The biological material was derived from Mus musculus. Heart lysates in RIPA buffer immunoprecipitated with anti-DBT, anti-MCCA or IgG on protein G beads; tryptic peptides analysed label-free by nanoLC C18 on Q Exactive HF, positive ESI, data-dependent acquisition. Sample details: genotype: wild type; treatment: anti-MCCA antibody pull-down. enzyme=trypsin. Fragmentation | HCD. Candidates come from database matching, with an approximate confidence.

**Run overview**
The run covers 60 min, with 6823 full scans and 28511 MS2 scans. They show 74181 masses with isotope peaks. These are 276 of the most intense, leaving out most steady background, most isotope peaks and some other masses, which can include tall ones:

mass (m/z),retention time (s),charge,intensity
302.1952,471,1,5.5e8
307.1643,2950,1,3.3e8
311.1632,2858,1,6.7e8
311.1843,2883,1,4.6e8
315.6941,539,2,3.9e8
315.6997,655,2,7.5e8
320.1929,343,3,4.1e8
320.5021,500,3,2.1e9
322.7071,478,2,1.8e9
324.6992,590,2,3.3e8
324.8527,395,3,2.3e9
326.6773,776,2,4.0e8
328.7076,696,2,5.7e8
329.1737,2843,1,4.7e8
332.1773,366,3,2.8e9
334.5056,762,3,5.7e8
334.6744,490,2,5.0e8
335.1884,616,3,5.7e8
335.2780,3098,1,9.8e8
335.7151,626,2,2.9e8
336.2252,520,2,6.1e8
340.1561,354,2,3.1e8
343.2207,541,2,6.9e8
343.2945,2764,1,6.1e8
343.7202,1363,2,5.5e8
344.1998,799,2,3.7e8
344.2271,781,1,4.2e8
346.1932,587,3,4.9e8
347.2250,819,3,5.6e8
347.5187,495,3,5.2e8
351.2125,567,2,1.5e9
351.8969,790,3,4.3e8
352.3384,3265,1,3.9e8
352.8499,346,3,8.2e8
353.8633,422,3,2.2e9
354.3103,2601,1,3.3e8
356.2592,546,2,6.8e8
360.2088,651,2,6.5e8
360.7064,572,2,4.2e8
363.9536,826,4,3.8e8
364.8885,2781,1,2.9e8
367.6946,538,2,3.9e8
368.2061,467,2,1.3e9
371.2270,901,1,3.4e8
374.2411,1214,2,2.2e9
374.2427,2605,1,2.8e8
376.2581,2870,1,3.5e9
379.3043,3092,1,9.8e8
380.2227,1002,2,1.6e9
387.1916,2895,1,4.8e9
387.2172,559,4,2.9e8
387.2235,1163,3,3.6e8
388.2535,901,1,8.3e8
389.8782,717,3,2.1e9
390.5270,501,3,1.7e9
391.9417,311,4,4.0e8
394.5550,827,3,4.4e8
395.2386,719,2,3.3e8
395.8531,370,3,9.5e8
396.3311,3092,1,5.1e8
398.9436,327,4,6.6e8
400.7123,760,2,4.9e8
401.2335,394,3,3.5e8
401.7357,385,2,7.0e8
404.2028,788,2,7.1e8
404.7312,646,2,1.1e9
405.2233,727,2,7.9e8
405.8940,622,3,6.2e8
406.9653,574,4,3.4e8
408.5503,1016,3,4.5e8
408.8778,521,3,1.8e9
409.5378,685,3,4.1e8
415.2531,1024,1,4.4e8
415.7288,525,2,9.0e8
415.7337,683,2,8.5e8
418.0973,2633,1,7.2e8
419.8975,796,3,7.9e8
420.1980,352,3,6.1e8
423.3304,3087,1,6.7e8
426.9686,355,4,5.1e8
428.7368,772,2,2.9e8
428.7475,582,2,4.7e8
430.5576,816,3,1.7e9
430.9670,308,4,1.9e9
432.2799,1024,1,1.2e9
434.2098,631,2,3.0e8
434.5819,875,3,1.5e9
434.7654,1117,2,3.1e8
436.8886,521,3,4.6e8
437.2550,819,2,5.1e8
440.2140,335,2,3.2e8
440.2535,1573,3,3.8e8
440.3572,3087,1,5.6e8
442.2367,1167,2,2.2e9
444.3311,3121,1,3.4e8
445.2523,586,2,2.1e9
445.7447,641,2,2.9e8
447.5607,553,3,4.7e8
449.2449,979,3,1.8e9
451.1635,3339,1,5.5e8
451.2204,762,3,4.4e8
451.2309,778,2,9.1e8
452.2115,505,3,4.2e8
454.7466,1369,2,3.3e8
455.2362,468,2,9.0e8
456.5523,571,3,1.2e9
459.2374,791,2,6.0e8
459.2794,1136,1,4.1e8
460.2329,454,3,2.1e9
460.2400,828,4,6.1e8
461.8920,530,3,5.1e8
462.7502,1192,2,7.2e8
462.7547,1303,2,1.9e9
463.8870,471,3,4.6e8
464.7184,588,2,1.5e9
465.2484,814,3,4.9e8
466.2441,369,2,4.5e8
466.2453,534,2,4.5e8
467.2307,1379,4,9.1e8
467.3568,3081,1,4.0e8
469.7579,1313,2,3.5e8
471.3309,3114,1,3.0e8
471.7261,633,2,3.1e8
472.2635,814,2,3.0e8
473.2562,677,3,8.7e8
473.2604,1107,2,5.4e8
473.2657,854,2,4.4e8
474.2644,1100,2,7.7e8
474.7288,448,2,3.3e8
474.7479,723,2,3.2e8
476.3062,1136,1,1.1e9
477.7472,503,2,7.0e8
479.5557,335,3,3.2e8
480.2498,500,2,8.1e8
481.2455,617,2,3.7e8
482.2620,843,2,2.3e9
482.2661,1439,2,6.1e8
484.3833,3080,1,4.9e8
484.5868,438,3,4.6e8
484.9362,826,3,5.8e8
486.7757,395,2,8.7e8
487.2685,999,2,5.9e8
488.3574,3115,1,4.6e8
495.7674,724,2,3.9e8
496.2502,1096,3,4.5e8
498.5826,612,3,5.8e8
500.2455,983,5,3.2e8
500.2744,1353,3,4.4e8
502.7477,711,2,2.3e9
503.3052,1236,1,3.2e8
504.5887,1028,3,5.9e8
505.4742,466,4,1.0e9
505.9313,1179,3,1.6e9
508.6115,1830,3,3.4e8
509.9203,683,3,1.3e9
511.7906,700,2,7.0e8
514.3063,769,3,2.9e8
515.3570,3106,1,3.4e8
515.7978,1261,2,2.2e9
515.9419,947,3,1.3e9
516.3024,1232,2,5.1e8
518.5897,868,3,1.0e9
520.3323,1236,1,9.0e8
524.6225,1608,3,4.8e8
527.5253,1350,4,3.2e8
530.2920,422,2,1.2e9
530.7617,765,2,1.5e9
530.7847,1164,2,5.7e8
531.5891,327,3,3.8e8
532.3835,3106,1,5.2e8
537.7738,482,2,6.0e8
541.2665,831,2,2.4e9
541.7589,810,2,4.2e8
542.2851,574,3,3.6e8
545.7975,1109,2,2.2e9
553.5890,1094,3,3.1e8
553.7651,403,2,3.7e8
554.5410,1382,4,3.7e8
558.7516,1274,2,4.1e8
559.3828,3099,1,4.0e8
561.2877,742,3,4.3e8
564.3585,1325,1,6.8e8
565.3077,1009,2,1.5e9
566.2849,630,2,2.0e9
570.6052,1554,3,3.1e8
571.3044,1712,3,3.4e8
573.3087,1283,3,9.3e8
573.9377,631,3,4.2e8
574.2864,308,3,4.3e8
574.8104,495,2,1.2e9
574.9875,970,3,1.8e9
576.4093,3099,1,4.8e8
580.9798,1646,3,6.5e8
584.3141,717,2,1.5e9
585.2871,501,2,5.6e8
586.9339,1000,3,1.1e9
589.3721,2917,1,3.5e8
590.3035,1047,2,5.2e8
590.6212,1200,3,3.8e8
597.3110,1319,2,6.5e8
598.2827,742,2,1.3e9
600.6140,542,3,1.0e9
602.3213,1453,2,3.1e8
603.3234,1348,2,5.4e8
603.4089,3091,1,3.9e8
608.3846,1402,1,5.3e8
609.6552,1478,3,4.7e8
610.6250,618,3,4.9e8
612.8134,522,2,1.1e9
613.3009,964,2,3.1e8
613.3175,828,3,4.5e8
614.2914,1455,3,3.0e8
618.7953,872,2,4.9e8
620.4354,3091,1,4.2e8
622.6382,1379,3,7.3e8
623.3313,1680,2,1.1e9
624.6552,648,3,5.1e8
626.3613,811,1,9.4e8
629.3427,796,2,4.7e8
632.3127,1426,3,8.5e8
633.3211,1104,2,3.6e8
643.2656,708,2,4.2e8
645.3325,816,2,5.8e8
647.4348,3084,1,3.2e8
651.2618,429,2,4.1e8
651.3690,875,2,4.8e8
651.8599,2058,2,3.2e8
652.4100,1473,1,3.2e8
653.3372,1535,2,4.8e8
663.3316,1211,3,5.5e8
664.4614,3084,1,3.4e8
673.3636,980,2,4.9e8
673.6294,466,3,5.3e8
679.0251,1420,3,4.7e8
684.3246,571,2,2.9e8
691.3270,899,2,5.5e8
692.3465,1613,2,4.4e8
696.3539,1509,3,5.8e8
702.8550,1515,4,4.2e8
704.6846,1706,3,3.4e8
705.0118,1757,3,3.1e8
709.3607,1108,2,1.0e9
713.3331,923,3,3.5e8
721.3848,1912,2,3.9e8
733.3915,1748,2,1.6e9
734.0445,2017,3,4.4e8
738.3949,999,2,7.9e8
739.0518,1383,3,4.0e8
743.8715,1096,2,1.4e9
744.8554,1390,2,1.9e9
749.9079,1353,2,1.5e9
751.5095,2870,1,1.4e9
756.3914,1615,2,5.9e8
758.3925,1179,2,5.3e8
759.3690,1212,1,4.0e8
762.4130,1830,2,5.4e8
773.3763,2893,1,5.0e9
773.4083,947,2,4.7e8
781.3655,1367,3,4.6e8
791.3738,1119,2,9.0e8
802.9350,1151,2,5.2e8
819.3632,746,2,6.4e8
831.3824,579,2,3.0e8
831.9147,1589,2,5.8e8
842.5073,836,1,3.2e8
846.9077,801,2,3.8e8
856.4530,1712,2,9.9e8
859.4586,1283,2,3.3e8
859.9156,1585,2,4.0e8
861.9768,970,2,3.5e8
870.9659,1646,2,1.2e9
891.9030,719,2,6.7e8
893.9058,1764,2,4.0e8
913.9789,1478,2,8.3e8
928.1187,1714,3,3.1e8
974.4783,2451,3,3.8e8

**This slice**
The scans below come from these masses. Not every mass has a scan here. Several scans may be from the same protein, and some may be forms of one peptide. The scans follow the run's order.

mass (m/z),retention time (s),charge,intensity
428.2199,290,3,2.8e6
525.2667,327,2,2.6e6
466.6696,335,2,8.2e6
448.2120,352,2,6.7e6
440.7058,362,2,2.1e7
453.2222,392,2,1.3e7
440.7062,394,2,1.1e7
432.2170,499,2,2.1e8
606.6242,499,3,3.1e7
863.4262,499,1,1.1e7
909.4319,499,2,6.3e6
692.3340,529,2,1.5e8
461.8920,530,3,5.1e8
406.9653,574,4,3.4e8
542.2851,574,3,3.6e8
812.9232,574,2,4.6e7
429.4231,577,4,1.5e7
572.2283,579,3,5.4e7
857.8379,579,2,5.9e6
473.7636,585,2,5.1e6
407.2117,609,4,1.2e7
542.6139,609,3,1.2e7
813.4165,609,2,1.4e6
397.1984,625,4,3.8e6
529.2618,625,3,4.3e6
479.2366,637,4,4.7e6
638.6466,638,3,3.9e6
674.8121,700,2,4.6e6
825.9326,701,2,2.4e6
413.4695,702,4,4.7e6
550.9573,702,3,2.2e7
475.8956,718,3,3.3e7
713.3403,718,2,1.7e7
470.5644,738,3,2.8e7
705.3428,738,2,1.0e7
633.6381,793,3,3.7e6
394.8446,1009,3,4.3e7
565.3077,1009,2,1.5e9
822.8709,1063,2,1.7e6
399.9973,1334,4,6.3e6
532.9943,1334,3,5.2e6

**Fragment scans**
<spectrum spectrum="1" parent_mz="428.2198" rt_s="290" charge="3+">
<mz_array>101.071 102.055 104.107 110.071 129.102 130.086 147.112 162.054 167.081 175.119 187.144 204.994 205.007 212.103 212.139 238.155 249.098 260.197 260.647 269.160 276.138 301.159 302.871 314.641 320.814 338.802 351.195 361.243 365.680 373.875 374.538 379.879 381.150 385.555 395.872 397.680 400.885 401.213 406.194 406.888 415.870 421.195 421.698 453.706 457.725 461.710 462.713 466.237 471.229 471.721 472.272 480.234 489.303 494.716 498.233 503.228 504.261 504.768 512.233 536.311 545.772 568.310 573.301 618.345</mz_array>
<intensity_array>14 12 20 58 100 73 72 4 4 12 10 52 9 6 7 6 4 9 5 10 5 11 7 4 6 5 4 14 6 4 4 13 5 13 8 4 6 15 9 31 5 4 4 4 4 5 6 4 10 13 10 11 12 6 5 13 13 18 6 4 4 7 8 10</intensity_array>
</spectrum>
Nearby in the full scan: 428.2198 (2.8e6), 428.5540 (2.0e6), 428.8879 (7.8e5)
What each peak is: 147.112 = y1 +K, 260.197 = y2 +I, 361.243 = y3 +T, 489.303 = y4 +Q, 618.345 = y5 +E, 504.261 = y8++ +KNM[Oxidation], 568.310 = y9++ +K, 276.138 = b2 +M[Oxidation]K, 397.680 = b6++, 461.710 = b7++ +Q, 512.233 = b8++ +T, 129.102 = y1-H2O, 130.086 = y1-NH3, 472.272 = y4-NH3, 301.159 = y5-NH3++, 536.311 = y9-CH4SO++, 212.139 = b2-CH4SO, 503.228 = b8-H2O++, 406.888 = precursor-CH4SO+++, 101.071 = immonium Q, 102.055 = immonium E
Top hit: M[Oxidation]KKNM[Oxidation]EQTIK
Match probability: 99%

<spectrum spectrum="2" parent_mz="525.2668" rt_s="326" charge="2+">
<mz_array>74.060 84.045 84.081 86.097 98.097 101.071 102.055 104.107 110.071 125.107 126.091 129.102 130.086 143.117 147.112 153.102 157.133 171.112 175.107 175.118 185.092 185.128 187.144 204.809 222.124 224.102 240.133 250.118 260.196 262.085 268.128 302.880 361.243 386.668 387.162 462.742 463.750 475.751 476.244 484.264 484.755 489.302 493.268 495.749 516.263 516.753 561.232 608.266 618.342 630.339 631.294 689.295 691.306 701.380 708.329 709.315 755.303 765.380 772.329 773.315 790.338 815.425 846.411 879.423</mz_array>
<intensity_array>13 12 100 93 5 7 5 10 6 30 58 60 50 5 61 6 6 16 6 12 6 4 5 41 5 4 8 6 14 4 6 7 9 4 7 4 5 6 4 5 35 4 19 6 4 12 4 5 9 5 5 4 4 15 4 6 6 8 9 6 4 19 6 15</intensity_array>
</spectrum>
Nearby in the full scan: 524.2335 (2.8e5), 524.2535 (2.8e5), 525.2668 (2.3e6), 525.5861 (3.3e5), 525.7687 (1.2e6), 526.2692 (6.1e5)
Against scan 1, this peptide measures about 233.12 Da lighter. Recurring here: scan 1's y1, y2, y3, y4 and y5.
What each peak is: 147.112 = y1 +K, 260.196 = y2 +I, 361.243 = y3 +T, 489.302 = y4 +Q, 618.342 = y5 +E, 765.380 = y6 +M[Oxidation], 879.423 = y7 +N, 171.112 = b1 +[Acetyl]-K, 561.232 = b4 +NM[Oxidation]E, 689.295 = b5 +Q, 790.338 = b6 +T, 129.102 = y1-H2O, 130.086 = y1-NH3, 701.380 = y6-CH4SO, 815.425 = y7-CH4SO, 268.128 = b2-NH3, 772.329 = b6-H2O, 773.315 = b6-NH3, 386.668 = b6-H2O++, 387.162 = b6-NH3++, 143.117 = a1, 493.268 = precursor-CH4SO++, 516.263 = precursor-H2O++, 516.753 = precursor-NH3++, 74.060 = immonium T, 84.045 = immonium E-H2O, 84.081 = immonium K-NH3, 86.097 = immonium L/I, 101.071 = immonium Q, 102.055 = immonium E
Top hit: [Acetyl]-KNM[Oxidation]EQTIK
Match probability: 90%

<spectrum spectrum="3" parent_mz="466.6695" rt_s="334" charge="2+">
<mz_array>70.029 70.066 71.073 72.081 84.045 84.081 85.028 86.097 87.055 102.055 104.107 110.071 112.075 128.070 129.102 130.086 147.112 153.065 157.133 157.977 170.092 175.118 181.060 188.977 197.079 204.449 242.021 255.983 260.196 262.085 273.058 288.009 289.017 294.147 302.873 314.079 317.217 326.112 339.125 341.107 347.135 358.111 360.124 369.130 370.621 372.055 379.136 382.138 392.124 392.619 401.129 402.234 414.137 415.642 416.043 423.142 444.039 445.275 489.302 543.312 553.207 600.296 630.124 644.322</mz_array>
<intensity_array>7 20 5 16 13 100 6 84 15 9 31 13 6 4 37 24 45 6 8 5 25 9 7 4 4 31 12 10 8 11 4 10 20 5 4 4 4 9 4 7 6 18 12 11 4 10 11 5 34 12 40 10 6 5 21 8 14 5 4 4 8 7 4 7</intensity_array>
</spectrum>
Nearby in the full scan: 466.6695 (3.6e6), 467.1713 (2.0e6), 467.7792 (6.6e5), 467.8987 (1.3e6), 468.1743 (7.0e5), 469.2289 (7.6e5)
What each peak is: 147.112 = y1 +K, 260.196 = y2 +I, 489.302 = y4 +QT, 262.085 = b2 +NM[Oxidation], 444.039 = b3 +E[Cation:Fe], 129.102 = y1-H2O, 130.086 = y1-NH3, 87.055 = a1, 416.043 = a3, 84.045 = immonium Q-NH3, 84.081 = immonium K-NH3, 86.097 = immonium L/I
Top hit: NM[Oxidation]EQTIK + an iron(III) ion in place of three protons (+52.911 Da) (site open)
Match probability: 35%

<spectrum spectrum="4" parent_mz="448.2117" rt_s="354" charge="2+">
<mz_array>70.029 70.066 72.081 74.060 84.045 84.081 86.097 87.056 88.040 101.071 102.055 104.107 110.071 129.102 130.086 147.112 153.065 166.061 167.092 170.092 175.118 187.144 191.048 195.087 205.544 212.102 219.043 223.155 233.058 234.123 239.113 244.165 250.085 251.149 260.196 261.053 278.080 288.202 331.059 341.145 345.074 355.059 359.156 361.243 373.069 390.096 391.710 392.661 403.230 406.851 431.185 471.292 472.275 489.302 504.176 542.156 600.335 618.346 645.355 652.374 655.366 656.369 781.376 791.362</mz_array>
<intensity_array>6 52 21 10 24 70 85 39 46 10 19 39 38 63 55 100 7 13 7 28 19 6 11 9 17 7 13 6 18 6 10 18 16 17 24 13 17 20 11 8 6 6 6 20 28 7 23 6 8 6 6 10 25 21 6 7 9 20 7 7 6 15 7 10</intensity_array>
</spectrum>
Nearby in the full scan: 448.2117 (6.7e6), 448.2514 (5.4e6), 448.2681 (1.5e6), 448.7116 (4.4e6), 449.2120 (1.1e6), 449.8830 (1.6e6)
Against scan 1, the neutral mass is about 387.23 Da lighter. Shared peaks include that scan's y1, y2, y3, y4 and y5.
What each peak is: 147.112 = y1 +K, 260.196 = y2 +I, 361.243 = y3 +T, 489.302 = y4 +Q, 618.346 = y5 +E, 781.376 = y6 +M[Dioxidation], 278.080 = b2 +NM[Dioxidation], 129.102 = y1-H2O, 130.086 = y1-NH3, 471.292 = y4-H2O, 472.275 = y4-NH3, 600.335 = y5-H2O, 261.053 = b2-NH3, 390.096 = b3-NH3, 87.056 = a1, 250.085 = a2, 341.145 = int(EQT-H2O), 359.156 = int(EQT), 74.060 = immonium T, 84.045 = immonium E-H2O, 84.081 = immonium K-NH3, 86.097 = immonium L/I, 101.071 = immonium Q, 102.055 = immonium E
Top hit: NM[Dioxidation]EQTIK
Match probability: 90%

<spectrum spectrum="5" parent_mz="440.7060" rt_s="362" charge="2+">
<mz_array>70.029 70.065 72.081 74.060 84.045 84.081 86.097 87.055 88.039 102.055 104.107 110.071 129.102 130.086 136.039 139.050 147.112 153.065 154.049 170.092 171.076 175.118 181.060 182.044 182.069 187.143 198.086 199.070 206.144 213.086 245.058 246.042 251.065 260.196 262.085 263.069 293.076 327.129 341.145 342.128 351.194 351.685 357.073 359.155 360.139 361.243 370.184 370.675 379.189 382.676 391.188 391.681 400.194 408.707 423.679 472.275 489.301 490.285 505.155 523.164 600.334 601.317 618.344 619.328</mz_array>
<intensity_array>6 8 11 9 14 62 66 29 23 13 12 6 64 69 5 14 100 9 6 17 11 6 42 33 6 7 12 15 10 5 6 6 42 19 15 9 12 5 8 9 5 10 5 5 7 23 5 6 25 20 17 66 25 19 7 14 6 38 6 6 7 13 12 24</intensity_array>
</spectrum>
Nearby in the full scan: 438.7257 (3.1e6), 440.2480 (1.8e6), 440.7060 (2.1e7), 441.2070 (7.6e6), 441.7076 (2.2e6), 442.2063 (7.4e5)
Compared with scan 1, the neutral mass is about 402.24 Da lighter. The peaks in common include scan 1's y1, y2, y3, y4 and y5.
What each peak is: 147.112 = y1 +K, 260.196 = y2 +I, 361.243 = y3 +T, 489.301 = y4 +Q, 618.344 = y5 +E, 263.069 = b2 +N[Deamidated]M[Oxidation], 129.102 = y1-H2O, 130.086 = y1-NH3, 472.275 = y4-NH3, 600.334 = y5-H2O, 601.317 = y5-NH3, 199.070 = b2-CH4SO, 245.058 = b2-H2O, 246.042 = b2-NH3, 88.039 = a1, 408.707 = precursor-CH4SO++, 341.145 = int(EQT-H2O), 359.155 = int(EQT), 74.060 = immonium T, 84.045 = immonium E-H2O, 84.081 = immonium K-NH3, 86.097 = immonium L/I, 102.055 = immonium E
Top hit: N[Deamidated]M[Oxidation]EQTIK
Match probability: 90%
Competing matches: NM[Oxidation]EQ[Deamidated]TIK 5%

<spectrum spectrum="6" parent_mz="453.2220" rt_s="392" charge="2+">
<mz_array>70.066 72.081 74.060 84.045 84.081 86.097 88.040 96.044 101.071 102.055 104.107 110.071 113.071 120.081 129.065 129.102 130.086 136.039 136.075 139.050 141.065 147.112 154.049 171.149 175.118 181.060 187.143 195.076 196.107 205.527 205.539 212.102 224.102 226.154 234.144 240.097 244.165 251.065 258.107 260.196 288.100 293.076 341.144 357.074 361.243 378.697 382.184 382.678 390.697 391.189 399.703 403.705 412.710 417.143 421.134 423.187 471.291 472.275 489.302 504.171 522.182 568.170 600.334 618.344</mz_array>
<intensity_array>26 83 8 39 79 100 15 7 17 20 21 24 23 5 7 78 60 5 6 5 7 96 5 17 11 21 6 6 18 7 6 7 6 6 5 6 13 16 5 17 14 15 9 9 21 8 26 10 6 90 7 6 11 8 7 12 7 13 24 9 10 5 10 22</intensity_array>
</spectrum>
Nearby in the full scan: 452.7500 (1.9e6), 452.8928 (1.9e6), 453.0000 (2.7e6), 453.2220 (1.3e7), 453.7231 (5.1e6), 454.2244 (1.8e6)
Compared with scan 5, the neutral mass is about 25.03 Da heavier. Shared peaks include that scan's y1, y2, y3, y4 and y5. Shifted by that mass: scan 5's b2 to 288.100.
What each peak is: 147.112 = y1 +K, 260.196 = y2 +I, 361.243 = y3 +T, 489.302 = y4 +Q, 618.344 = y5 +E, 141.065 = b1 +[Delta:H(2)C(2)]-N, 288.100 = b2 +M[Oxidation], 417.143 = b3 +E, 129.102 = y1-H2O, 130.086 = y1-NH3, 471.291 = y4-H2O, 472.275 = y4-NH3, 600.334 = y5-H2O, 224.102 = b2-CH4SO, 113.071 = a1, 74.060 = immonium T, 84.045 = immonium E-H2O, 84.081 = immonium K-NH3, 86.097 = immonium L/I, 101.071 = immonium Q, 102.055 = immonium E
Top hit: [Delta:H(2)C(2)]-NM[Oxidation]EQTIK
Match probability: 90%

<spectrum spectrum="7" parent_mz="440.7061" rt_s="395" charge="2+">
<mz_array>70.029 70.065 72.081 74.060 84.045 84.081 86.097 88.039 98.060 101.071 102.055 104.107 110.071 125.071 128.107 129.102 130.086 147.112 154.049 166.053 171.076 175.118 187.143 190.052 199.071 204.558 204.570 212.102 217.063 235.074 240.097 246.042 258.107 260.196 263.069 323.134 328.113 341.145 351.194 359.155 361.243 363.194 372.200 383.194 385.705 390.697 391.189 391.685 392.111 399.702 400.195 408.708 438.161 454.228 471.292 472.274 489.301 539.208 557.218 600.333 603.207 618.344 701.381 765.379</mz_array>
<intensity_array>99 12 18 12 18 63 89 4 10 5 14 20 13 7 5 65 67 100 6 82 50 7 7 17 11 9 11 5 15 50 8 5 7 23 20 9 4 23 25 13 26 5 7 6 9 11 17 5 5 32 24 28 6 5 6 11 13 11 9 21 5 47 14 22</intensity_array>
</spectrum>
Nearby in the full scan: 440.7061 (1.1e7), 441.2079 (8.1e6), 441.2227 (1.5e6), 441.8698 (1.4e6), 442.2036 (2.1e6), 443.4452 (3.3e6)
The same precursor as scan 5. Shared peaks include that scan's b2, y1, y2, y3, y4 and y5.
What each peak is: 147.112 = y1 +K, 260.196 = y2 +I, 361.243 = y3 +T, 489.301 = y4 +Q, 618.344 = y5 +E, 765.379 = y6 +M[Oxidation], 383.194 = y6++, 263.069 = b2 +N[Deamidated]M[Oxidation], 392.111 = b3 +E, 129.102 = y1-H2O, 130.086 = y1-NH3, 471.292 = y4-H2O, 472.274 = y4-NH3, 600.333 = y5-H2O, 701.381 = y6-CH4SO, 351.194 = y6-CH4SO++, 199.071 = b2-CH4SO, 246.042 = b2-NH3, 328.113 = b3-CH4SO, 557.218 = b5-CH4SO, 603.207 = b5-H2O, 88.039 = a1, 235.074 = a2, 408.708 = precursor-CH4SO++, 341.145 = int(EQT-H2O), 359.155 = int(EQT), 74.060 = immonium T, 84.045 = immonium E-H2O, 84.081 = immonium K-NH3, 86.097 = immonium L/I, 101.071 = immonium Q, 102.055 = immonium E
Top hit: N[Deamidated]M[Oxidation]EQTIK
Match probability: 99%

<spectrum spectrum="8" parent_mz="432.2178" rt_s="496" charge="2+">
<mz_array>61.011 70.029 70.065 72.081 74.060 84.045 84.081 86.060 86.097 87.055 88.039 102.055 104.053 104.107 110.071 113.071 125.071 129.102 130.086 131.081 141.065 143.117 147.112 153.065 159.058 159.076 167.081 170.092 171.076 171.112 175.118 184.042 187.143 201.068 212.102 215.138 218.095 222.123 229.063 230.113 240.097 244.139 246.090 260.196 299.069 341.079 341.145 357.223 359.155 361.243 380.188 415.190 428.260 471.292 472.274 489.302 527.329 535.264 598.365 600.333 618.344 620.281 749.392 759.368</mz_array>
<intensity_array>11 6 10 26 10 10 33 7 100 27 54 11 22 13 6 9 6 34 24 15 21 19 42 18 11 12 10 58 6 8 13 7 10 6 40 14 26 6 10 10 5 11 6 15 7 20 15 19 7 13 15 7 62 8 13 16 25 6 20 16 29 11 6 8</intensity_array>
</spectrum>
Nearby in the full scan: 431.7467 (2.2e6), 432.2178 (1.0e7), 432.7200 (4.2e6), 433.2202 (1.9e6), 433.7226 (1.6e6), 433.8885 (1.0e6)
Compared with scan 4, the neutral mass is about 31.99 Da lighter. Shared peaks include scan 4's y1, y2, y3, y4 and y5. Moved by the same mass: that scan's b2 to 246.090.
What each peak is: 147.112 = y1 +K, 260.196 = y2 +I, 361.243 = y3 +T, 489.302 = y4 +Q, 618.344 = y5 +E, 246.090 = b2 +NM, 129.102 = y1-H2O, 130.086 = y1-NH3, 471.292 = y4-H2O, 472.274 = y4-NH3, 600.333 = y5-H2O, 229.063 = b2-NH3, 87.055 = a1, 218.095 = a2, 341.145 = int(EQT-H2O), 359.155 = int(EQT), 74.060 = immonium T, 84.045 = immonium E-H2O, 84.081 = immonium K-NH3, 86.097 = immonium L/I, 102.055 = immonium E, 104.053 = immonium M
Top hit: NMEQTIK
Match probability: 99%

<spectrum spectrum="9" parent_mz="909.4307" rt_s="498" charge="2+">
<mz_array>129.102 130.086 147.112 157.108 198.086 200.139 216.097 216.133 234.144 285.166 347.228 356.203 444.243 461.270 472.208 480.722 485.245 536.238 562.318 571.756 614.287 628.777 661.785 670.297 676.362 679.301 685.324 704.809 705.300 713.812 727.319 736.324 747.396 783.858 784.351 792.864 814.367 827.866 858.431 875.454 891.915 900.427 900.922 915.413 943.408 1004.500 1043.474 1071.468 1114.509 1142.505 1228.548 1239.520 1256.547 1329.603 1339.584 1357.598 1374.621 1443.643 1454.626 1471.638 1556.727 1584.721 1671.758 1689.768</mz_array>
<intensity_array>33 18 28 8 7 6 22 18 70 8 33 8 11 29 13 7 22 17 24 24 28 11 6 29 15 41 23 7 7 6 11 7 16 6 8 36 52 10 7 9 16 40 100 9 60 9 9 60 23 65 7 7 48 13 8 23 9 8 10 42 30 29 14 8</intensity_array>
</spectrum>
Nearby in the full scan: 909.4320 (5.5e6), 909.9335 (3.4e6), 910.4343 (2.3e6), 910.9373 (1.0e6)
What each peak is: 147.112 = y1 +K, 234.144 = y2 +S, 347.228 = y3 +L, 461.270 = y4 +N, 562.318 = y5 +T, 676.362 = y6 +N, 747.396 = y7 +A, 875.454 = y8 +Q, 1004.500 = y9 +E, 285.166 = b2 +RQ, 356.203 = b3 +A, 485.245 = b4 +E, 614.287 = b5 +E, 685.324 = b6 +A, 814.367 = b7 +E, 943.408 = b8 +E, 472.208 = b8++, 1071.468 = b9 +Q, 536.238 = b9++, 1142.505 = b10 +A, 571.756 = b10++, 1256.547 = b11 +N, 628.777 = b11++, 1357.598 = b12 +T, 679.301 = b12++, 1471.638 = b13 +N, 736.324 = b13++, 1584.721 = b14 +L, 792.864 = b14++, 1671.758 = b15 +S, 129.102 = y1-H2O, 130.086 = y1-NH3, 216.133 = y2-H2O, 444.243 = y4-NH3, 858.431 = y8-NH3, 1239.520 = b11-NH3, 1339.584 = b12-H2O, 670.297 = b12-H2O++, 727.319 = b13-H2O++, 783.858 = b14-H2O++, 784.351 = b14-NH3++, 827.866 = b15-NH3++, 915.413 = a8, 1043.474 = a9, 1114.509 = a10, 1228.548 = a11, 1329.603 = a12, 1443.643 = a13, 1556.727 = a14, 900.427 = precursor-H2O++, 900.922 = precursor-NH3++, 198.086 = int(NT-H2O), 216.097 = int(NT)
Top hit: RQAEEAEEQANTNLSK
Match probability: 99%

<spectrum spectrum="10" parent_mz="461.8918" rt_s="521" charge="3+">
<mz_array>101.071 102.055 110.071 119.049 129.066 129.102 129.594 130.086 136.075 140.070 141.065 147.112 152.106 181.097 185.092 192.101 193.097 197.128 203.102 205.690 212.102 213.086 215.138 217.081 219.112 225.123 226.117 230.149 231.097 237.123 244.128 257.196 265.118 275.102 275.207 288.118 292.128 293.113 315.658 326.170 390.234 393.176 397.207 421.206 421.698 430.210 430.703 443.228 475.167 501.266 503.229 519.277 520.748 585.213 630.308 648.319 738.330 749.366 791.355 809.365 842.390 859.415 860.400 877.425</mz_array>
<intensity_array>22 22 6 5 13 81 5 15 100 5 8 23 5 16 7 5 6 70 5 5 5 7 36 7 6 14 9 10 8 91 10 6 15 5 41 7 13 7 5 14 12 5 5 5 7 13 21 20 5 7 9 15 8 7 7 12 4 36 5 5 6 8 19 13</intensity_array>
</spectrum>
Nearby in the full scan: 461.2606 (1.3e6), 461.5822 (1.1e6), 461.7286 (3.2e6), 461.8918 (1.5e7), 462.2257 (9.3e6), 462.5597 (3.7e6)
What each peak is: 147.112 = y1 +K, 275.207 = y2 +K, 390.234 = y3 +D, 519.277 = y4 +E, 648.319 = y5 +E, 749.366 = y6 +T, 877.425 = y7 +Q, 520.748 = y8++ +Y, 129.102 = y1-H2O, 130.086 = y1-NH3, 257.196 = y2-H2O, 129.594 = y2-NH3++, 501.266 = y4-H2O, 630.308 = y5-H2O, 315.658 = y5-H2O++, 859.415 = y7-H2O, 860.400 = y7-NH3, 430.210 = y7-H2O++, 430.703 = y7-NH3++, 225.123 = b2-H2O, 326.170 = b3-H2O, 102.055 = a1, 215.138 = a2, 203.102 = int(TE-CO), 213.086 = int(TE-H2O), 231.097 = int(TE), 237.123 = int(TY-CO), 244.128 = int(DK), 265.118 = int(TY), 292.128 = int(YQ), 393.176 = int(TYQ), 475.167 = int(TEED), 101.071 = immonium Q, 136.075 = immonium Y
Top hit: ELTYQTEEDKK
Match probability: 99%

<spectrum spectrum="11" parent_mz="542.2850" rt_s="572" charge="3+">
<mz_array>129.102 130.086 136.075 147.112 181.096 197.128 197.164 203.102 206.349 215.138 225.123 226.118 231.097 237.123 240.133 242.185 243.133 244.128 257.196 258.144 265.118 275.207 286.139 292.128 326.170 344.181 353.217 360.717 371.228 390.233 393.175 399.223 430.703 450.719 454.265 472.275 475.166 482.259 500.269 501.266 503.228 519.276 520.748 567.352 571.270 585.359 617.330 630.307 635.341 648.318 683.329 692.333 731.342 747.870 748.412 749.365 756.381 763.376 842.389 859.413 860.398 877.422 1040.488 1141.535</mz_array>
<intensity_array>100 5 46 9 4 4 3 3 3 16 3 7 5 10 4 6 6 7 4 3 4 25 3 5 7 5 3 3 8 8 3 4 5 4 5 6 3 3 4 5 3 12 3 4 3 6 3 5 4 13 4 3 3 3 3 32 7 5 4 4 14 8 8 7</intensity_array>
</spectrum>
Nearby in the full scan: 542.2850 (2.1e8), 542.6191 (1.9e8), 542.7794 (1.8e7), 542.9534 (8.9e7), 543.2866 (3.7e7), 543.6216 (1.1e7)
Relative to scan 10, this peptide measures about 241.18 Da heavier. Shared peaks include scan 10's y1, y2, y3, y4, y5, y6, y7 and y8++.
What each peak is: 147.112 = y1 +K, 275.207 = y2 +K, 390.233 = y3 +D, 519.276 = y4 +E, 648.318 = y5 +E, 749.365 = y6 +T, 877.422 = y7 +Q, 1040.488 = y8 +Y, 520.748 = y8++, 1141.535 = y9 +T, 571.270 = y9++, 692.333 = y11++ +EL, 756.381 = y12++ +K, 242.185 = b2 +IK, 371.228 = b3 +E, 585.359 = b5 +LT, 129.102 = y1-H2O, 130.086 = y1-NH3, 257.196 = y2-H2O, 501.266 = y4-H2O, 630.307 = y5-H2O, 859.413 = y7-H2O, 860.398 = y7-NH3, 430.703 = y7-NH3++, 683.329 = y11-H2O++, 747.870 = y12-NH3++, 353.217 = b3-H2O, 567.352 = b5-H2O, 197.128 = int(LT-H2O), 203.102 = int(TE-CO), 215.138 = int(LT), 225.123 = int(EL-H2O), 231.097 = int(TE), 237.123 = int(TY-CO), 240.133 = int(KE-H2O), 243.133 = int(EL), 244.128 = int(DK), 258.144 = int(KE), 265.118 = int(TY), 292.128 = int(YQ), 326.170 = int(ELT-H2O), 344.181 = int(ELT), 393.175 = int(TYQ), 472.275 = int(KELT), 475.166 = int(TEED), 136.075 = immonium Y
Top hit: IKELTYQTEEDKK
Match probability: 99%

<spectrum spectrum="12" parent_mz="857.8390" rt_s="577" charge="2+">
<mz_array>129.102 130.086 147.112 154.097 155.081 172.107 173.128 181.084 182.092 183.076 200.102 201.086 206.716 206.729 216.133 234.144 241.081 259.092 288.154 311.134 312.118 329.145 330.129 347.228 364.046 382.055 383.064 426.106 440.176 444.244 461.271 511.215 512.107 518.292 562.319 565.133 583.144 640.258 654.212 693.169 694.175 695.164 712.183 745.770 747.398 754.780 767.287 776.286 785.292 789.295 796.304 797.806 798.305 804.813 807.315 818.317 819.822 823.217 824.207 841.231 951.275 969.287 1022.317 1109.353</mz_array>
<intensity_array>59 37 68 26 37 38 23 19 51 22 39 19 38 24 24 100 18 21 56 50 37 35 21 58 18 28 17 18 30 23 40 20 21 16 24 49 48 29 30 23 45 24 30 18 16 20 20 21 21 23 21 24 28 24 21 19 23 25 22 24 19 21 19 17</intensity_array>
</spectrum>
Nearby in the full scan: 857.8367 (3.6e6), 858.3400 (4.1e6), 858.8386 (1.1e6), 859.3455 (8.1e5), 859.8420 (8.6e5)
Relative to scan 9, this peptide measures about 103.18 Da lighter. Recurring here: scan 9's y1, y2, y3, y4, y5 and y7.
What each peak is: 147.112 = y1 +K, 234.144 = y2 +S, 347.228 = y3 +L, 461.271 = y4 +N, 562.319 = y5 +T, 747.398 = y7 +AN, 200.102 = b2 +QA, 329.145 = b3 +E, 129.102 = y1-H2O, 130.086 = y1-NH3, 216.133 = y2-H2O, 444.244 = y4-NH3, 785.292 = y14-NH3++, 182.092 = b2-H2O, 183.076 = b2-NH3, 311.134 = b3-H2O, 312.118 = b3-NH3, 440.176 = b4-H2O, 511.215 = b5-H2O, 693.169 = b6-H2O, 172.107 = a2, 330.129 = int(AEE)
Top hit: QAEEAEEQANTNLSK with an iron(III) ion in place of three protons (+52.911 Da) (unlocalised)
Match probability: 90%

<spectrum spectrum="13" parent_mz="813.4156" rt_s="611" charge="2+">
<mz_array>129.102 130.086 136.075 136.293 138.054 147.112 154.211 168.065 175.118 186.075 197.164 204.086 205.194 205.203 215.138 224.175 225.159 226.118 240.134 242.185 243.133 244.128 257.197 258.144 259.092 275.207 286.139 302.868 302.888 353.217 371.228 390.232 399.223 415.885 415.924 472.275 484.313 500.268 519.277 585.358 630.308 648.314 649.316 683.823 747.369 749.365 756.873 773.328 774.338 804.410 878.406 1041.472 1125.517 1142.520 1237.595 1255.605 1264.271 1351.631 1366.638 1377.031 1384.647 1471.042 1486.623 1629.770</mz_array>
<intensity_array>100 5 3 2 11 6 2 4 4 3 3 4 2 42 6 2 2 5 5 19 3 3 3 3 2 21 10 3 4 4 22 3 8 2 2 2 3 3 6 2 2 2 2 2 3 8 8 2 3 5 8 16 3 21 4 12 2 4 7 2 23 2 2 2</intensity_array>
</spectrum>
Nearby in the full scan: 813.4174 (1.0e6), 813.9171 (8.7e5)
Relative to scan 11, the neutral mass is about 0.98 Da heavier. Recurring here: that scan's b3, b5, y1, y2, y3, y4, y5 and y6. Moved by the same mass, divided by the ion's charge: scan 11's y7 to 878.406, y8 to 1041.472, y9 to 1142.520, y12++ to 756.873.
What each peak is: 147.112 = y1 +K, 275.207 = y2 +K, 390.232 = y3 +D, 519.277 = y4 +E, 648.314 = y5 +E, 749.365 = y6 +T, 878.406 = y7 +Q[Deamidated], 1041.472 = y8 +Y, 1142.520 = y9 +T, 1255.605 = y10 +L, 1384.647 = y11 +E, 756.873 = y12++ +K, 242.185 = b2 +IK, 371.228 = b3 +E, 484.313 = b4 +L, 585.358 = b5 +T, 1351.631 = b11, 129.102 = y1-H2O, 130.086 = y1-NH3, 257.197 = y2-H2O, 630.308 = y5-H2O, 1237.595 = y10-H2O, 1366.638 = y11-H2O, 683.823 = y11-H2O++, 224.175 = b2-H2O, 225.159 = b2-NH3, 353.217 = b3-H2O, 804.410 = precursor-H2O++, 215.138 = int(LT), 240.134 = int(KE-H2O), 243.133 = int(EL), 244.128 = int(DK), 258.144 = int(KE), 259.092 = int(EE), 472.275 = int(KELT), 136.075 = immonium Y
Top hit: IKELTYQ[Deamidated]TEEDKK
Match probability: 99%

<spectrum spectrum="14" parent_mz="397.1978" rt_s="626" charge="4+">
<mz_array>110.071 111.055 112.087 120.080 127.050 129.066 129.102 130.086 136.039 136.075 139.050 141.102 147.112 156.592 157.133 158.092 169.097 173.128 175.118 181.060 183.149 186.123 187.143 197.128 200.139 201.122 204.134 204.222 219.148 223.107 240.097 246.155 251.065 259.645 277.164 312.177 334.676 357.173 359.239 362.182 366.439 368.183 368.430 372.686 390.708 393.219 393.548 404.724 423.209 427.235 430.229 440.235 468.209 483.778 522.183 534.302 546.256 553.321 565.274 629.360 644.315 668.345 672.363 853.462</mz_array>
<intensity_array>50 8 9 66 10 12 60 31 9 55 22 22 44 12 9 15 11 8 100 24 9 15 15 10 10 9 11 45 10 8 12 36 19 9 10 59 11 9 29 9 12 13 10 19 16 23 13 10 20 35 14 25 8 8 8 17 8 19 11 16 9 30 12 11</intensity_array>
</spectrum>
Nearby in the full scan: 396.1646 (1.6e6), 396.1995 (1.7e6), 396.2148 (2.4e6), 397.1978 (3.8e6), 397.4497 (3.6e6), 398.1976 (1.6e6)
What each peak is: 175.118 = y1 +R, 312.177 = y2 +H, 156.592 = y2++, 440.235 = y3 +Q, 553.321 = y4 +L, 277.164 = y4++, 668.345 = y5 +D, 334.676 = y5++, 853.462 = y6 +K[Carbamidomethyl], 427.235 = y6++, 483.778 = y7++ +I, 534.302 = y8++ +T, 158.092 = y1-NH3, 423.209 = y3-NH3, 357.173 = int(DLQ), 110.071 = immonium H, 112.087 = immonium R-NH3
Top hit: NM[Oxidation]EQTIK[Carbamidomethyl]DLQHR
Match probability: 90%

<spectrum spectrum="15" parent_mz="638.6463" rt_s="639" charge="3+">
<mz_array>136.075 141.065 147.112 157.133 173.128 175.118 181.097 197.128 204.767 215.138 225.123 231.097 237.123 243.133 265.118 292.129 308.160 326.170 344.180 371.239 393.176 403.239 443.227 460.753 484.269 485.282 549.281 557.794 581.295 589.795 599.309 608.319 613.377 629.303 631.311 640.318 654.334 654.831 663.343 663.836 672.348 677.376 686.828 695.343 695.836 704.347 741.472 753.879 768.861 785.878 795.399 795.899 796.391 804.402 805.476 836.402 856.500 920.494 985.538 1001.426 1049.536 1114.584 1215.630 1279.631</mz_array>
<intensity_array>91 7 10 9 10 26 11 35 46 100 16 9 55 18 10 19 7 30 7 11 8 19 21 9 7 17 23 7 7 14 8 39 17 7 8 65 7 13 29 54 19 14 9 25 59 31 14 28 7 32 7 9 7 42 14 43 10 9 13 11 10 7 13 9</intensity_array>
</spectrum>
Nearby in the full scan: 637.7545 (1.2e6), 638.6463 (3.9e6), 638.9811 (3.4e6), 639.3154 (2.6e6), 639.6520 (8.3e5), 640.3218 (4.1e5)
Against scan 10, this peptide measures about 530.26 Da heavier. Shifted by that mass: that scan's y1 to 677.376 (y5 here), y2 to 805.476 (y6 here), y3 to 920.494 (y7 here), y4 to 1049.536 (y8 here), y6 to 1279.631 (y10 here).
What each peak is: 175.118 = y1 +R, 549.281 = y4 +NLM[Oxidation], 677.376 = y5 +K, 805.476 = y6 +K, 403.239 = y6++, 920.494 = y7 +D, 460.753 = y7++, 1049.536 = y8 +E, 589.795 = y9++ +E, 1279.631 = y10 +T, 640.318 = y10++, 704.347 = y11++ +Q, 785.878 = y12++ +Y, 836.402 = y13++ +T, 243.133 = b2 +EL, 344.180 = b3 +T, 371.239 = y3-CH4SO, 485.282 = y4-CH4SO, 613.377 = y5-CH4SO, 741.472 = y6-CH4SO, 856.500 = y7-CH4SO, 985.538 = y8-CH4SO, 1114.584 = y9-CH4SO, 557.794 = y9-CH4SO++, 1215.630 = y10-CH4SO, 608.319 = y10-CH4SO++, 631.311 = y10-H2O++, 672.348 = y11-CH4SO++, 695.343 = y11-H2O++, 695.836 = y11-NH3++, 753.879 = y12-CH4SO++, 804.402 = y13-CH4SO++, 225.123 = b2-H2O, 326.170 = b3-H2O, 215.138 = a2, 231.097 = int(TE), 237.123 = int(TY-CO), 265.118 = int(TY), 292.129 = int(YQ), 393.176 = int(TYQ), 136.075 = immonium Y
Top hit: ELTYQTEEDKKNLM[Oxidation]R
Match probability: 99%

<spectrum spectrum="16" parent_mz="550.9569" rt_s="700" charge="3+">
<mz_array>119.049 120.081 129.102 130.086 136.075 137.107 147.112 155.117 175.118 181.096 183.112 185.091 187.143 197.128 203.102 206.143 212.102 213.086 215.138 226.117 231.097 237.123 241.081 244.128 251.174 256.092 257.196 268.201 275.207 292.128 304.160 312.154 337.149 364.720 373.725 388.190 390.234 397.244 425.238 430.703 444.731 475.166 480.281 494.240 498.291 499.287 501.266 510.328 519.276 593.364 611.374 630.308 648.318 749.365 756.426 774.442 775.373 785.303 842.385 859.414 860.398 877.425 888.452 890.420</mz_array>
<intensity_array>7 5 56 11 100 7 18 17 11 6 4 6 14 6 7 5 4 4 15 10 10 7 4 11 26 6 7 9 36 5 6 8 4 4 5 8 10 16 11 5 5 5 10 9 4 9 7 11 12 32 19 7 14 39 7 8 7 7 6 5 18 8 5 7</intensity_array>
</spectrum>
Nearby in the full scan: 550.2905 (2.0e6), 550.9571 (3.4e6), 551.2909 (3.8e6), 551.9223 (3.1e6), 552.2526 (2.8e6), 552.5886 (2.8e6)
Relative to scan 11, the neutral mass is about 26.02 Da heavier. Shared peaks include scan 11's y1, y2, y3, y4, y5, y6 and y7. Moved by the same mass: that scan's b2 to 268.201, b3 to 397.244, b5 to 611.374.
What each peak is: 147.112 = y1 +K, 275.207 = y2 +K, 390.234 = y3 +D, 519.276 = y4 +E, 648.318 = y5 +E, 749.365 = y6 +T, 877.425 = y7 +Q, 268.201 = b2 +[Delta:H(2)C(2)]-IK, 397.244 = b3 +E, 510.328 = b4 +L, 611.374 = b5 +T, 774.442 = b6 +Y, 129.102 = y1-H2O, 130.086 = y1-NH3, 257.196 = y2-H2O, 501.266 = y4-H2O, 630.308 = y5-H2O, 859.414 = y7-H2O, 860.398 = y7-NH3, 430.703 = y7-NH3++, 251.174 = b2-NH3, 593.364 = b5-H2O, 756.426 = b6-H2O, 187.143 = int(LT-CO), 197.128 = int(LT-H2O), 203.102 = int(TE-CO), 213.086 = int(TE-H2O), 215.138 = int(LT), 231.097 = int(TE), 244.128 = int(DK), 292.128 = int(YQ), 475.166 = int(TEED), 136.075 = immonium Y
Top hit: [Delta:H(2)C(2)]-IKELTYQTEEDKK
Match probability: 90%

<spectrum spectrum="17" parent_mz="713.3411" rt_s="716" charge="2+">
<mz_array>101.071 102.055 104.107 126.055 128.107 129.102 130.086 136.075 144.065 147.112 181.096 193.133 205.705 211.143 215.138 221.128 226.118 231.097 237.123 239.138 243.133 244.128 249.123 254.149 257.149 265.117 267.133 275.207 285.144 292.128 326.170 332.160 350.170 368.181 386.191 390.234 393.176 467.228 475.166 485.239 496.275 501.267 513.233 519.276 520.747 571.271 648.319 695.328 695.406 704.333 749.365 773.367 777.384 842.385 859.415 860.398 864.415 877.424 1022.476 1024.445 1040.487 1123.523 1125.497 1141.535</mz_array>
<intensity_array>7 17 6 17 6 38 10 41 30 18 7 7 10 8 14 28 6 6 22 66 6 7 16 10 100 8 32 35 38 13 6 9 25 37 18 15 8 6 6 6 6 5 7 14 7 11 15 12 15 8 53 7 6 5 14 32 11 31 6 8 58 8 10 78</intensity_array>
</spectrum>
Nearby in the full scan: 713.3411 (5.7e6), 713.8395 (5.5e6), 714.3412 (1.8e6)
Against scan 10, this peptide measures about 42.01 Da heavier. Shared peaks include scan 10's y1, y2, y3, y4, y5, y6, y7 and y8++.
What each peak is: 147.112 = y1 +K, 275.207 = y2 +K, 390.234 = y3 +D, 519.276 = y4 +E, 648.319 = y5 +E, 749.365 = y6 +T, 877.424 = y7 +Q, 1040.487 = y8 +Y, 520.747 = y8++, 1141.535 = y9 +T, 571.271 = y9++, 285.144 = b2 +[Acetyl]-EL, 386.191 = b3 +T, 129.102 = y1-H2O, 130.086 = y1-NH3, 501.267 = y4-H2O, 859.415 = y7-H2O, 860.398 = y7-NH3, 1022.476 = y8-H2O, 1123.523 = y9-H2O, 267.133 = b2-H2O, 368.181 = b3-H2O, 144.065 = a1, 257.149 = a2, 704.333 = precursor-H2O++, 215.138 = int(LT), 231.097 = int(TE), 237.123 = int(TY-CO), 244.128 = int(DK), 265.117 = int(TY), 292.128 = int(YQ), 393.176 = int(TYQ), 475.166 = int(TEED), 101.071 = immonium Q, 102.055 = immonium E, 136.075 = immonium Y
Top hit: [Acetyl]-ELTYQTEEDKK
Match probability: 85%

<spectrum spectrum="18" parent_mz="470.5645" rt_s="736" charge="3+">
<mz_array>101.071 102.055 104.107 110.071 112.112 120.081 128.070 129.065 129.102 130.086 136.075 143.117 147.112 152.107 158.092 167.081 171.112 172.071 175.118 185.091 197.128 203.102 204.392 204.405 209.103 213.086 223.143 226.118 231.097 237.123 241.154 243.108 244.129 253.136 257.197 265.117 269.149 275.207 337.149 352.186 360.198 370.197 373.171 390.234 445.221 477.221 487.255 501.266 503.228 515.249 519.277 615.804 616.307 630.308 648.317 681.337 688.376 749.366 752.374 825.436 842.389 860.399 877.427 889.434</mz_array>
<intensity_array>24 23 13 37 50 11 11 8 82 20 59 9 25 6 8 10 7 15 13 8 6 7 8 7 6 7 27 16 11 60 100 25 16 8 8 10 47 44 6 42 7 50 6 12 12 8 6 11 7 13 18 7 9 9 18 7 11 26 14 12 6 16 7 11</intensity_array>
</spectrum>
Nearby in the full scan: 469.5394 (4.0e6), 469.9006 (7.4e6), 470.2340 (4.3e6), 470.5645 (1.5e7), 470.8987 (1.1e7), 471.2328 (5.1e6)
Compared with scan 10, this peptide measures about 26.02 Da heavier. The peaks in common include scan 10's y1, y2, y3, y4, y5, y6 and y7.
What each peak is: 147.112 = y1 +K, 275.207 = y2 +K, 390.234 = y3 +D, 519.277 = y4 +E, 648.317 = y5 +E, 749.366 = y6 +T, 877.427 = y7 +Q, 269.149 = b2 +[Delta:H(2)C(2)]-EL, 370.197 = b3 +T, 129.102 = y1-H2O, 130.086 = y1-NH3, 257.197 = y2-H2O, 501.266 = y4-H2O, 630.308 = y5-H2O, 860.399 = y7-NH3, 352.186 = b3-H2O, 515.249 = b4-H2O, 128.070 = a1, 241.154 = a2, 203.102 = int(TE-CO), 213.086 = int(TE-H2O), 231.097 = int(TE), 237.123 = int(TY-CO), 244.129 = int(DK), 265.117 = int(TY), 373.171 = int(EDK), 101.071 = immonium Q, 102.055 = immonium E, 136.075 = immonium Y
Top hit: [Delta:H(2)C(2)]-ELTYQTEEDKK
Match probability: 90%

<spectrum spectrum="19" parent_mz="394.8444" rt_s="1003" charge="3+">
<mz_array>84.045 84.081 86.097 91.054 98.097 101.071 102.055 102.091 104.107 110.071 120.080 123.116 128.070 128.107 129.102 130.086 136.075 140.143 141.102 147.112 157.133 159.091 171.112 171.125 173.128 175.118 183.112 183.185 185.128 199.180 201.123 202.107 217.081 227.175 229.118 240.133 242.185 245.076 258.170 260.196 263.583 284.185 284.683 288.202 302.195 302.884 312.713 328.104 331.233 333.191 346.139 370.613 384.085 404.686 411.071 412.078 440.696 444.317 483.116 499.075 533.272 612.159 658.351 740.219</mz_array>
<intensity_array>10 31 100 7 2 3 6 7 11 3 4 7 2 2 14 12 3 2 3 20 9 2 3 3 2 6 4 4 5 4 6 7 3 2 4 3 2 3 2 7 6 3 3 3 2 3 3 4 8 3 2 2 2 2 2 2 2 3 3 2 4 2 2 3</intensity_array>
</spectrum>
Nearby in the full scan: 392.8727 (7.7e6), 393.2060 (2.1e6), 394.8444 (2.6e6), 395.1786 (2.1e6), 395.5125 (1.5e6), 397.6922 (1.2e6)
What each peak is: 147.112 = y1 +K, 260.196 = y2 +L, 331.233 = y3 +A, 444.317 = y4 +L, 229.118 = b2 +LD, 411.071 = b3 +E[Cation:Fe], 129.102 = y1-H2O, 130.086 = y1-NH3, 242.185 = y2-H2O, 201.123 = a2, 157.133 = int(LA-CO), 185.128 = int(LA), 84.045 = immonium E-H2O, 84.081 = immonium K-NH3, 86.097 = immonium L/I, 101.071 = immonium Q, 102.055 = immonium E
Top hit: LDEAEQLALK with an iron(III) ion in place of three protons (+52.911 Da) (unlocalised)
Match probability: 45%
Competing matches: LDEAEQIALK and an iron(III) ion in place of three protons (+52.911 Da), position not fixed by the fragments 45%

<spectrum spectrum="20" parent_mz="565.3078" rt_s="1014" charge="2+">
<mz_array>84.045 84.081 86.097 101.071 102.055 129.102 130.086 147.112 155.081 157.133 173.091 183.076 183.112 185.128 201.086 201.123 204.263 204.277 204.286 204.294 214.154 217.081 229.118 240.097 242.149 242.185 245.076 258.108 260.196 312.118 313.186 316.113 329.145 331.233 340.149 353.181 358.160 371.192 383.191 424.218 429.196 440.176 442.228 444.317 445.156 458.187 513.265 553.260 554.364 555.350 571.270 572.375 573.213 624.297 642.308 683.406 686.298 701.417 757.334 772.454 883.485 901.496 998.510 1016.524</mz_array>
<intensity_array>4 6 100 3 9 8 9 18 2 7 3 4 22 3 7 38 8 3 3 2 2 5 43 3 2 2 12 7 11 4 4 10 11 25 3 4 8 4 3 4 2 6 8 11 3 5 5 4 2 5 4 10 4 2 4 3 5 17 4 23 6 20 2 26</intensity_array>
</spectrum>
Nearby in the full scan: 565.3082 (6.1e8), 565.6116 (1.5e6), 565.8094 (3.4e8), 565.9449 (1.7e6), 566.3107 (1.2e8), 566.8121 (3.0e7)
What each peak is: 147.112 = y1 +K, 260.196 = y2 +L, 331.233 = y3 +A, 444.317 = y4 +L, 572.375 = y5 +Q, 701.417 = y6 +E, 772.454 = y7 +A, 901.496 = y8 +E, 1016.524 = y9 +D, 229.118 = b2 +LD, 358.160 = b3 +E, 429.196 = b4 +A, 686.298 = b6 +EQ, 129.102 = y1-H2O, 130.086 = y1-NH3, 242.185 = y2-H2O, 555.350 = y5-NH3, 683.406 = y6-H2O, 883.485 = y8-H2O, 998.510 = y9-H2O, 340.149 = b3-H2O, 201.123 = a2, 157.133 = int(LA-CO), 173.091 = int(EA-CO), 183.076 = int(EA-H2O), 185.128 = int(LA), 201.086 = int(EA), 214.154 = int(QL-CO), 217.081 = int(DE-CO), 240.097 = int(EQ-H2O), 242.149 = int(QL), 245.076 = int(DE), 258.108 = int(EQ), 313.186 = int(QLA), 316.113 = int(DEA), 329.145 = int(AEQ), 353.181 = int(EQL-H2O), 371.192 = int(EQL), 442.228 = int(AEQL), 445.156 = int(DEAE), 458.187 = int(EAEQ), 84.045 = immonium E-H2O, 84.081 = immonium K-NH3, 86.097 = immonium L/I, 101.071 = immonium Q, 102.055 = immonium E
Top hit: LDEAEQLALK
Match probability: 50%
Competing matches: LDEAEQIALK 50%

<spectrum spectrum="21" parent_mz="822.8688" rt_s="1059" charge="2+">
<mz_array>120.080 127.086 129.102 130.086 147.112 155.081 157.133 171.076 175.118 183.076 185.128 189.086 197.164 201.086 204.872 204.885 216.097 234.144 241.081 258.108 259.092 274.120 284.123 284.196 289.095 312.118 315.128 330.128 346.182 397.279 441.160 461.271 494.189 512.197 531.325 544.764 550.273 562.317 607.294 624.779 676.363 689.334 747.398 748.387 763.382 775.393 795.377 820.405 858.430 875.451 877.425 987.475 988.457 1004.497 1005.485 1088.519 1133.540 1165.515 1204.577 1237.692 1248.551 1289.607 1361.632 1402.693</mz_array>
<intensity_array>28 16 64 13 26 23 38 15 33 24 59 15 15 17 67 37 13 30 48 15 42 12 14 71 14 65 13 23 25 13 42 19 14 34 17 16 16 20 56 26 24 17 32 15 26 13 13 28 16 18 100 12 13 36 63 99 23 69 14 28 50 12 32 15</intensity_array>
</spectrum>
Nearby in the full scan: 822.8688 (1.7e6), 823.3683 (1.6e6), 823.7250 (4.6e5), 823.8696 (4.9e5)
Compared with scan 12, the neutral mass is about 69.94 Da lighter. The peaks in common include scan 12's y1, y2, y4, y5 and y7.
What each peak is: 147.112 = y1 +K, 234.144 = y2 +S, 461.271 = y4 +NL, 562.317 = y5 +T, 676.363 = y6 +N, 747.398 = y7 +A, 875.451 = y8 +Q, 1004.497 = y9 +E, 1133.540 = y10 +E, 1204.577 = y11 +A, 183.076 = b2 +Q[Ammonia-loss]A, 312.118 = b3 +E, 441.160 = b4 +E, 512.197 = b5 +A, 129.102 = y1-H2O, 130.086 = y1-NH3, 858.430 = y8-NH3, 987.475 = y9-NH3, 494.189 = b5-H2O, 155.081 = a2, 284.123 = a3, 330.128 = int(AEE)
Top hit: Q[Ammonia-loss]AEEAEEQANTNLSK
Match probability: 70%

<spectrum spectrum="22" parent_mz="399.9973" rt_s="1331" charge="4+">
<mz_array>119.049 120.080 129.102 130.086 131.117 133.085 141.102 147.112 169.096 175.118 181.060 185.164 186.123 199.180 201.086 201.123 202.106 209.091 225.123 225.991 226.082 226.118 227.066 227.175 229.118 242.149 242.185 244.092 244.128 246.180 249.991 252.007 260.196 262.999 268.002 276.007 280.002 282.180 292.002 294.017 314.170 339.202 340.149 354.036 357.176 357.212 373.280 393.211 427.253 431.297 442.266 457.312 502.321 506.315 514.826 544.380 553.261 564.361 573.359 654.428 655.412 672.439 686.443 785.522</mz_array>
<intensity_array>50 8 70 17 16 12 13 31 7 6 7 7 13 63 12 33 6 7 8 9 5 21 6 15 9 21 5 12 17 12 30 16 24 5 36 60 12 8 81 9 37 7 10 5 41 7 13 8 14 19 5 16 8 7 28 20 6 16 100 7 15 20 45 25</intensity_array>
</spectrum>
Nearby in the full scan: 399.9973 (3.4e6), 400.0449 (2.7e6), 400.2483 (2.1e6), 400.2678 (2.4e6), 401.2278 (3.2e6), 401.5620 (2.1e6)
What each peak is: 147.112 = y1 +K, 246.180 = y2 +V, 431.297 = y3 +K[Carbamidomethyl], 544.380 = y4 +L, 672.439 = y5 +Q, 785.522 = y6 +L, 457.312 = y7++ +K, 514.826 = y8++ +D, 564.361 = y9++ +V, 242.149 = b2 +LQ, 357.176 = b3 +D, 129.102 = y1-H2O, 130.086 = y1-NH3, 655.412 = y5-NH3, 506.315 = y8-NH3++, 225.123 = b2-NH3, 340.149 = b3-NH3, 357.212 = int(DKL)
Top hit: LQDLVDKLQLK[Carbamidomethyl]VK
Match probability: 90%

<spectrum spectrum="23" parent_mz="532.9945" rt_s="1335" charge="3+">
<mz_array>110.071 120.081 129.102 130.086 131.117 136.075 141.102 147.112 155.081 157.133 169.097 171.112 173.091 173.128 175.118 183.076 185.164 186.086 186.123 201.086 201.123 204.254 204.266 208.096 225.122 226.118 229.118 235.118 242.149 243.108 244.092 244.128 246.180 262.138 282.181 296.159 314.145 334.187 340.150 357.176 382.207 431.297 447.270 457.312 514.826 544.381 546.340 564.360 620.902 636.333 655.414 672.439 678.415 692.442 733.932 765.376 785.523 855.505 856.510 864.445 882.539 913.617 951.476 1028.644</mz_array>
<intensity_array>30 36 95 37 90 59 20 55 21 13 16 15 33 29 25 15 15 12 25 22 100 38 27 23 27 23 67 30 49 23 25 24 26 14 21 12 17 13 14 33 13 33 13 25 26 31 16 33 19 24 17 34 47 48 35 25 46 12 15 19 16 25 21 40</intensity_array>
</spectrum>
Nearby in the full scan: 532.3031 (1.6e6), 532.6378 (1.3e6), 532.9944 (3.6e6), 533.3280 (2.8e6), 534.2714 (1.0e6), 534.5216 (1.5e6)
Same neutral mass as scan 22, in a different charge state and at about the same time. Shared peaks include scan 22's y2, y3, y4, y5, y6, y7++, y8++ and y9++.
What each peak is: 147.112 = y1 +K, 246.180 = y2 +V, 431.297 = y3 +K[Carbamidomethyl], 544.381 = y4 +L, 672.439 = y5 +Q, 785.523 = y6 +L, 913.617 = y7 +K, 457.312 = y7++, 1028.644 = y8 +D, 514.826 = y8++, 564.360 = y9++ +V, 620.902 = y10++ +L, 678.415 = y11++ +D, 242.149 = b2 +LQ, 357.176 = b3 +D, 129.102 = y1-H2O, 130.086 = y1-NH3, 655.414 = y5-NH3, 733.932 = y12-NH3++, 225.122 = b2-NH3, 340.150 = b3-NH3
Top hit: LQDLVDKLQLK[Carbamidomethyl]VK
Match probability: 90%

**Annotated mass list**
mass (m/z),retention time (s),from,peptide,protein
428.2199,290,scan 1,M[Oxidation]KKNM[Oxidation]EQTIK,Myh6 (or a close relative)
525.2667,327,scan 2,[Acetyl]-KNM[Oxidation]EQTIK,Myh6 (or a close relative)
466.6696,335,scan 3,NM[Oxidation]EQTIK + an iron(III) ion in place of three protons (+52.911 Da) (site open) (only a guess),"Myh6 (or a close relative), if the peptide is right"
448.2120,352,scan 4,NM[Dioxidation]EQTIK,Myh6 (or a close relative)
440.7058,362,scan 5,N[Deamidated]M[Oxidation]EQTIK (site uncertain),Myh6 (or a close relative)
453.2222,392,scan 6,[Delta:H(2)C(2)]-NM[Oxidation]EQTIK,Myh6 (or a close relative)
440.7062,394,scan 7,N[Deamidated]M[Oxidation]EQTIK,Myh6 (or a close relative)
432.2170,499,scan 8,NMEQTIK,Myh6 (or a close relative)
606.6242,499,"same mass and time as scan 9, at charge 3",RQAEEAEEQANTNLSK,Myh6 (or a close relative)
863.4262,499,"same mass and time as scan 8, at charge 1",NMEQTIK,Myh6 (or a close relative)
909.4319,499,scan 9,RQAEEAEEQANTNLSK,Myh6 (or a close relative)
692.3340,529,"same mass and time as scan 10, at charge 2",ELTYQTEEDKK,Myh6
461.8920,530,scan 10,ELTYQTEEDKK,Myh6
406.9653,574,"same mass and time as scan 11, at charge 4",IKELTYQTEEDKK,Myh6
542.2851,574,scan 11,IKELTYQTEEDKK,Myh6
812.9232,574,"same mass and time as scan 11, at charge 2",IKELTYQTEEDKK,Myh6
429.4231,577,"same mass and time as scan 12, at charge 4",QAEEAEEQANTNLSK with an iron(III) ion in place of three protons (+52.911 Da); the site is not settled,Myh6 (or a close relative)
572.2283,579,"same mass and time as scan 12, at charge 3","QAEEAEEQANTNLSK plus an iron(III) ion in place of three protons (+52.911 Da), site not determined",Myh6 (or a close relative)
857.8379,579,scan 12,QAEEAEEQANTNLSK + an iron(III) ion in place of three protons (+52.911 Da) (site open),Myh6 (or a close relative)
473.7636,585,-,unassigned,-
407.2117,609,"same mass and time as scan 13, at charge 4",IKELTYQ[Deamidated]TEEDKK,Myh6
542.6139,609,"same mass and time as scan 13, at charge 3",IKELTYQ[Deamidated]TEEDKK,Myh6
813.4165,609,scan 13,IKELTYQ[Deamidated]TEEDKK,Myh6
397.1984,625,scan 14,NM[Oxidation]EQTIK[Carbamidomethyl]DLQHR,Myh6 (or a close relative)
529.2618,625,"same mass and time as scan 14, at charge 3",NM[Oxidation]EQTIK[Carbamidomethyl]DLQHR,Myh6 (or a close relative)
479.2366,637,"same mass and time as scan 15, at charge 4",ELTYQTEEDKKNLM[Oxidation]R,Myh6
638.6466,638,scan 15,ELTYQTEEDKKNLM[Oxidation]R,Myh6
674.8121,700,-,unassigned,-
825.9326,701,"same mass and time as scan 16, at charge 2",[Delta:H(2)C(2)]-IKELTYQTEEDKK,Myh6
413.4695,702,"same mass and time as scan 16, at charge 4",[Delta:H(2)C(2)]-IKELTYQTEEDKK,Myh6
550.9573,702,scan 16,[Delta:H(2)C(2)]-IKELTYQTEEDKK,Myh6
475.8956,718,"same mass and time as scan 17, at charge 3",[Acetyl]-ELTYQTEEDKK,Myh6
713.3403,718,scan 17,[Acetyl]-ELTYQTEEDKK,Myh6
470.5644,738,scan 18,[Delta:H(2)C(2)]-ELTYQTEEDKK,Myh6
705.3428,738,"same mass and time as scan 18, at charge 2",[Delta:H(2)C(2)]-ELTYQTEEDKK,Myh6
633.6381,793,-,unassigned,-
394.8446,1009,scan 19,"LDEAEQLALK and an iron(III) ion in place of three protons (+52.911 Da), position not fixed by the fragments (I or L uncertain)",Myh6 (or a close relative)
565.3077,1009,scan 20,LDEAEQLALK (I or L uncertain),Myh6 (or a close relative)
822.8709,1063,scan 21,Q[Ammonia-loss]AEEAEEQANTNLSK (uncertain),"Myh6 (or a close relative), if the peptide is right"
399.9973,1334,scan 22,LQDLVDKLQLK[Carbamidomethyl]VK,Myh6 (or a close relative)
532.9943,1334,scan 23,LQDLVDKLQLK[Carbamidomethyl]VK,Myh6 (or a close relative)

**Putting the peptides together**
- Scans 1, 2, 4, 5, 6, 7, 8, 9, 10, 11, 12, 13, 14, 15, 16, 17, 18, 19, 20, 22 and 23: 11 peptides of Myosin-6 (Myh6, Q02566). These scans cover residues 1784-1808, 1849-1878 and 1882-1897 of its 1938 residues. 8 of the peptides could also come from a close relative. Scans 3 and 21 may belong here too.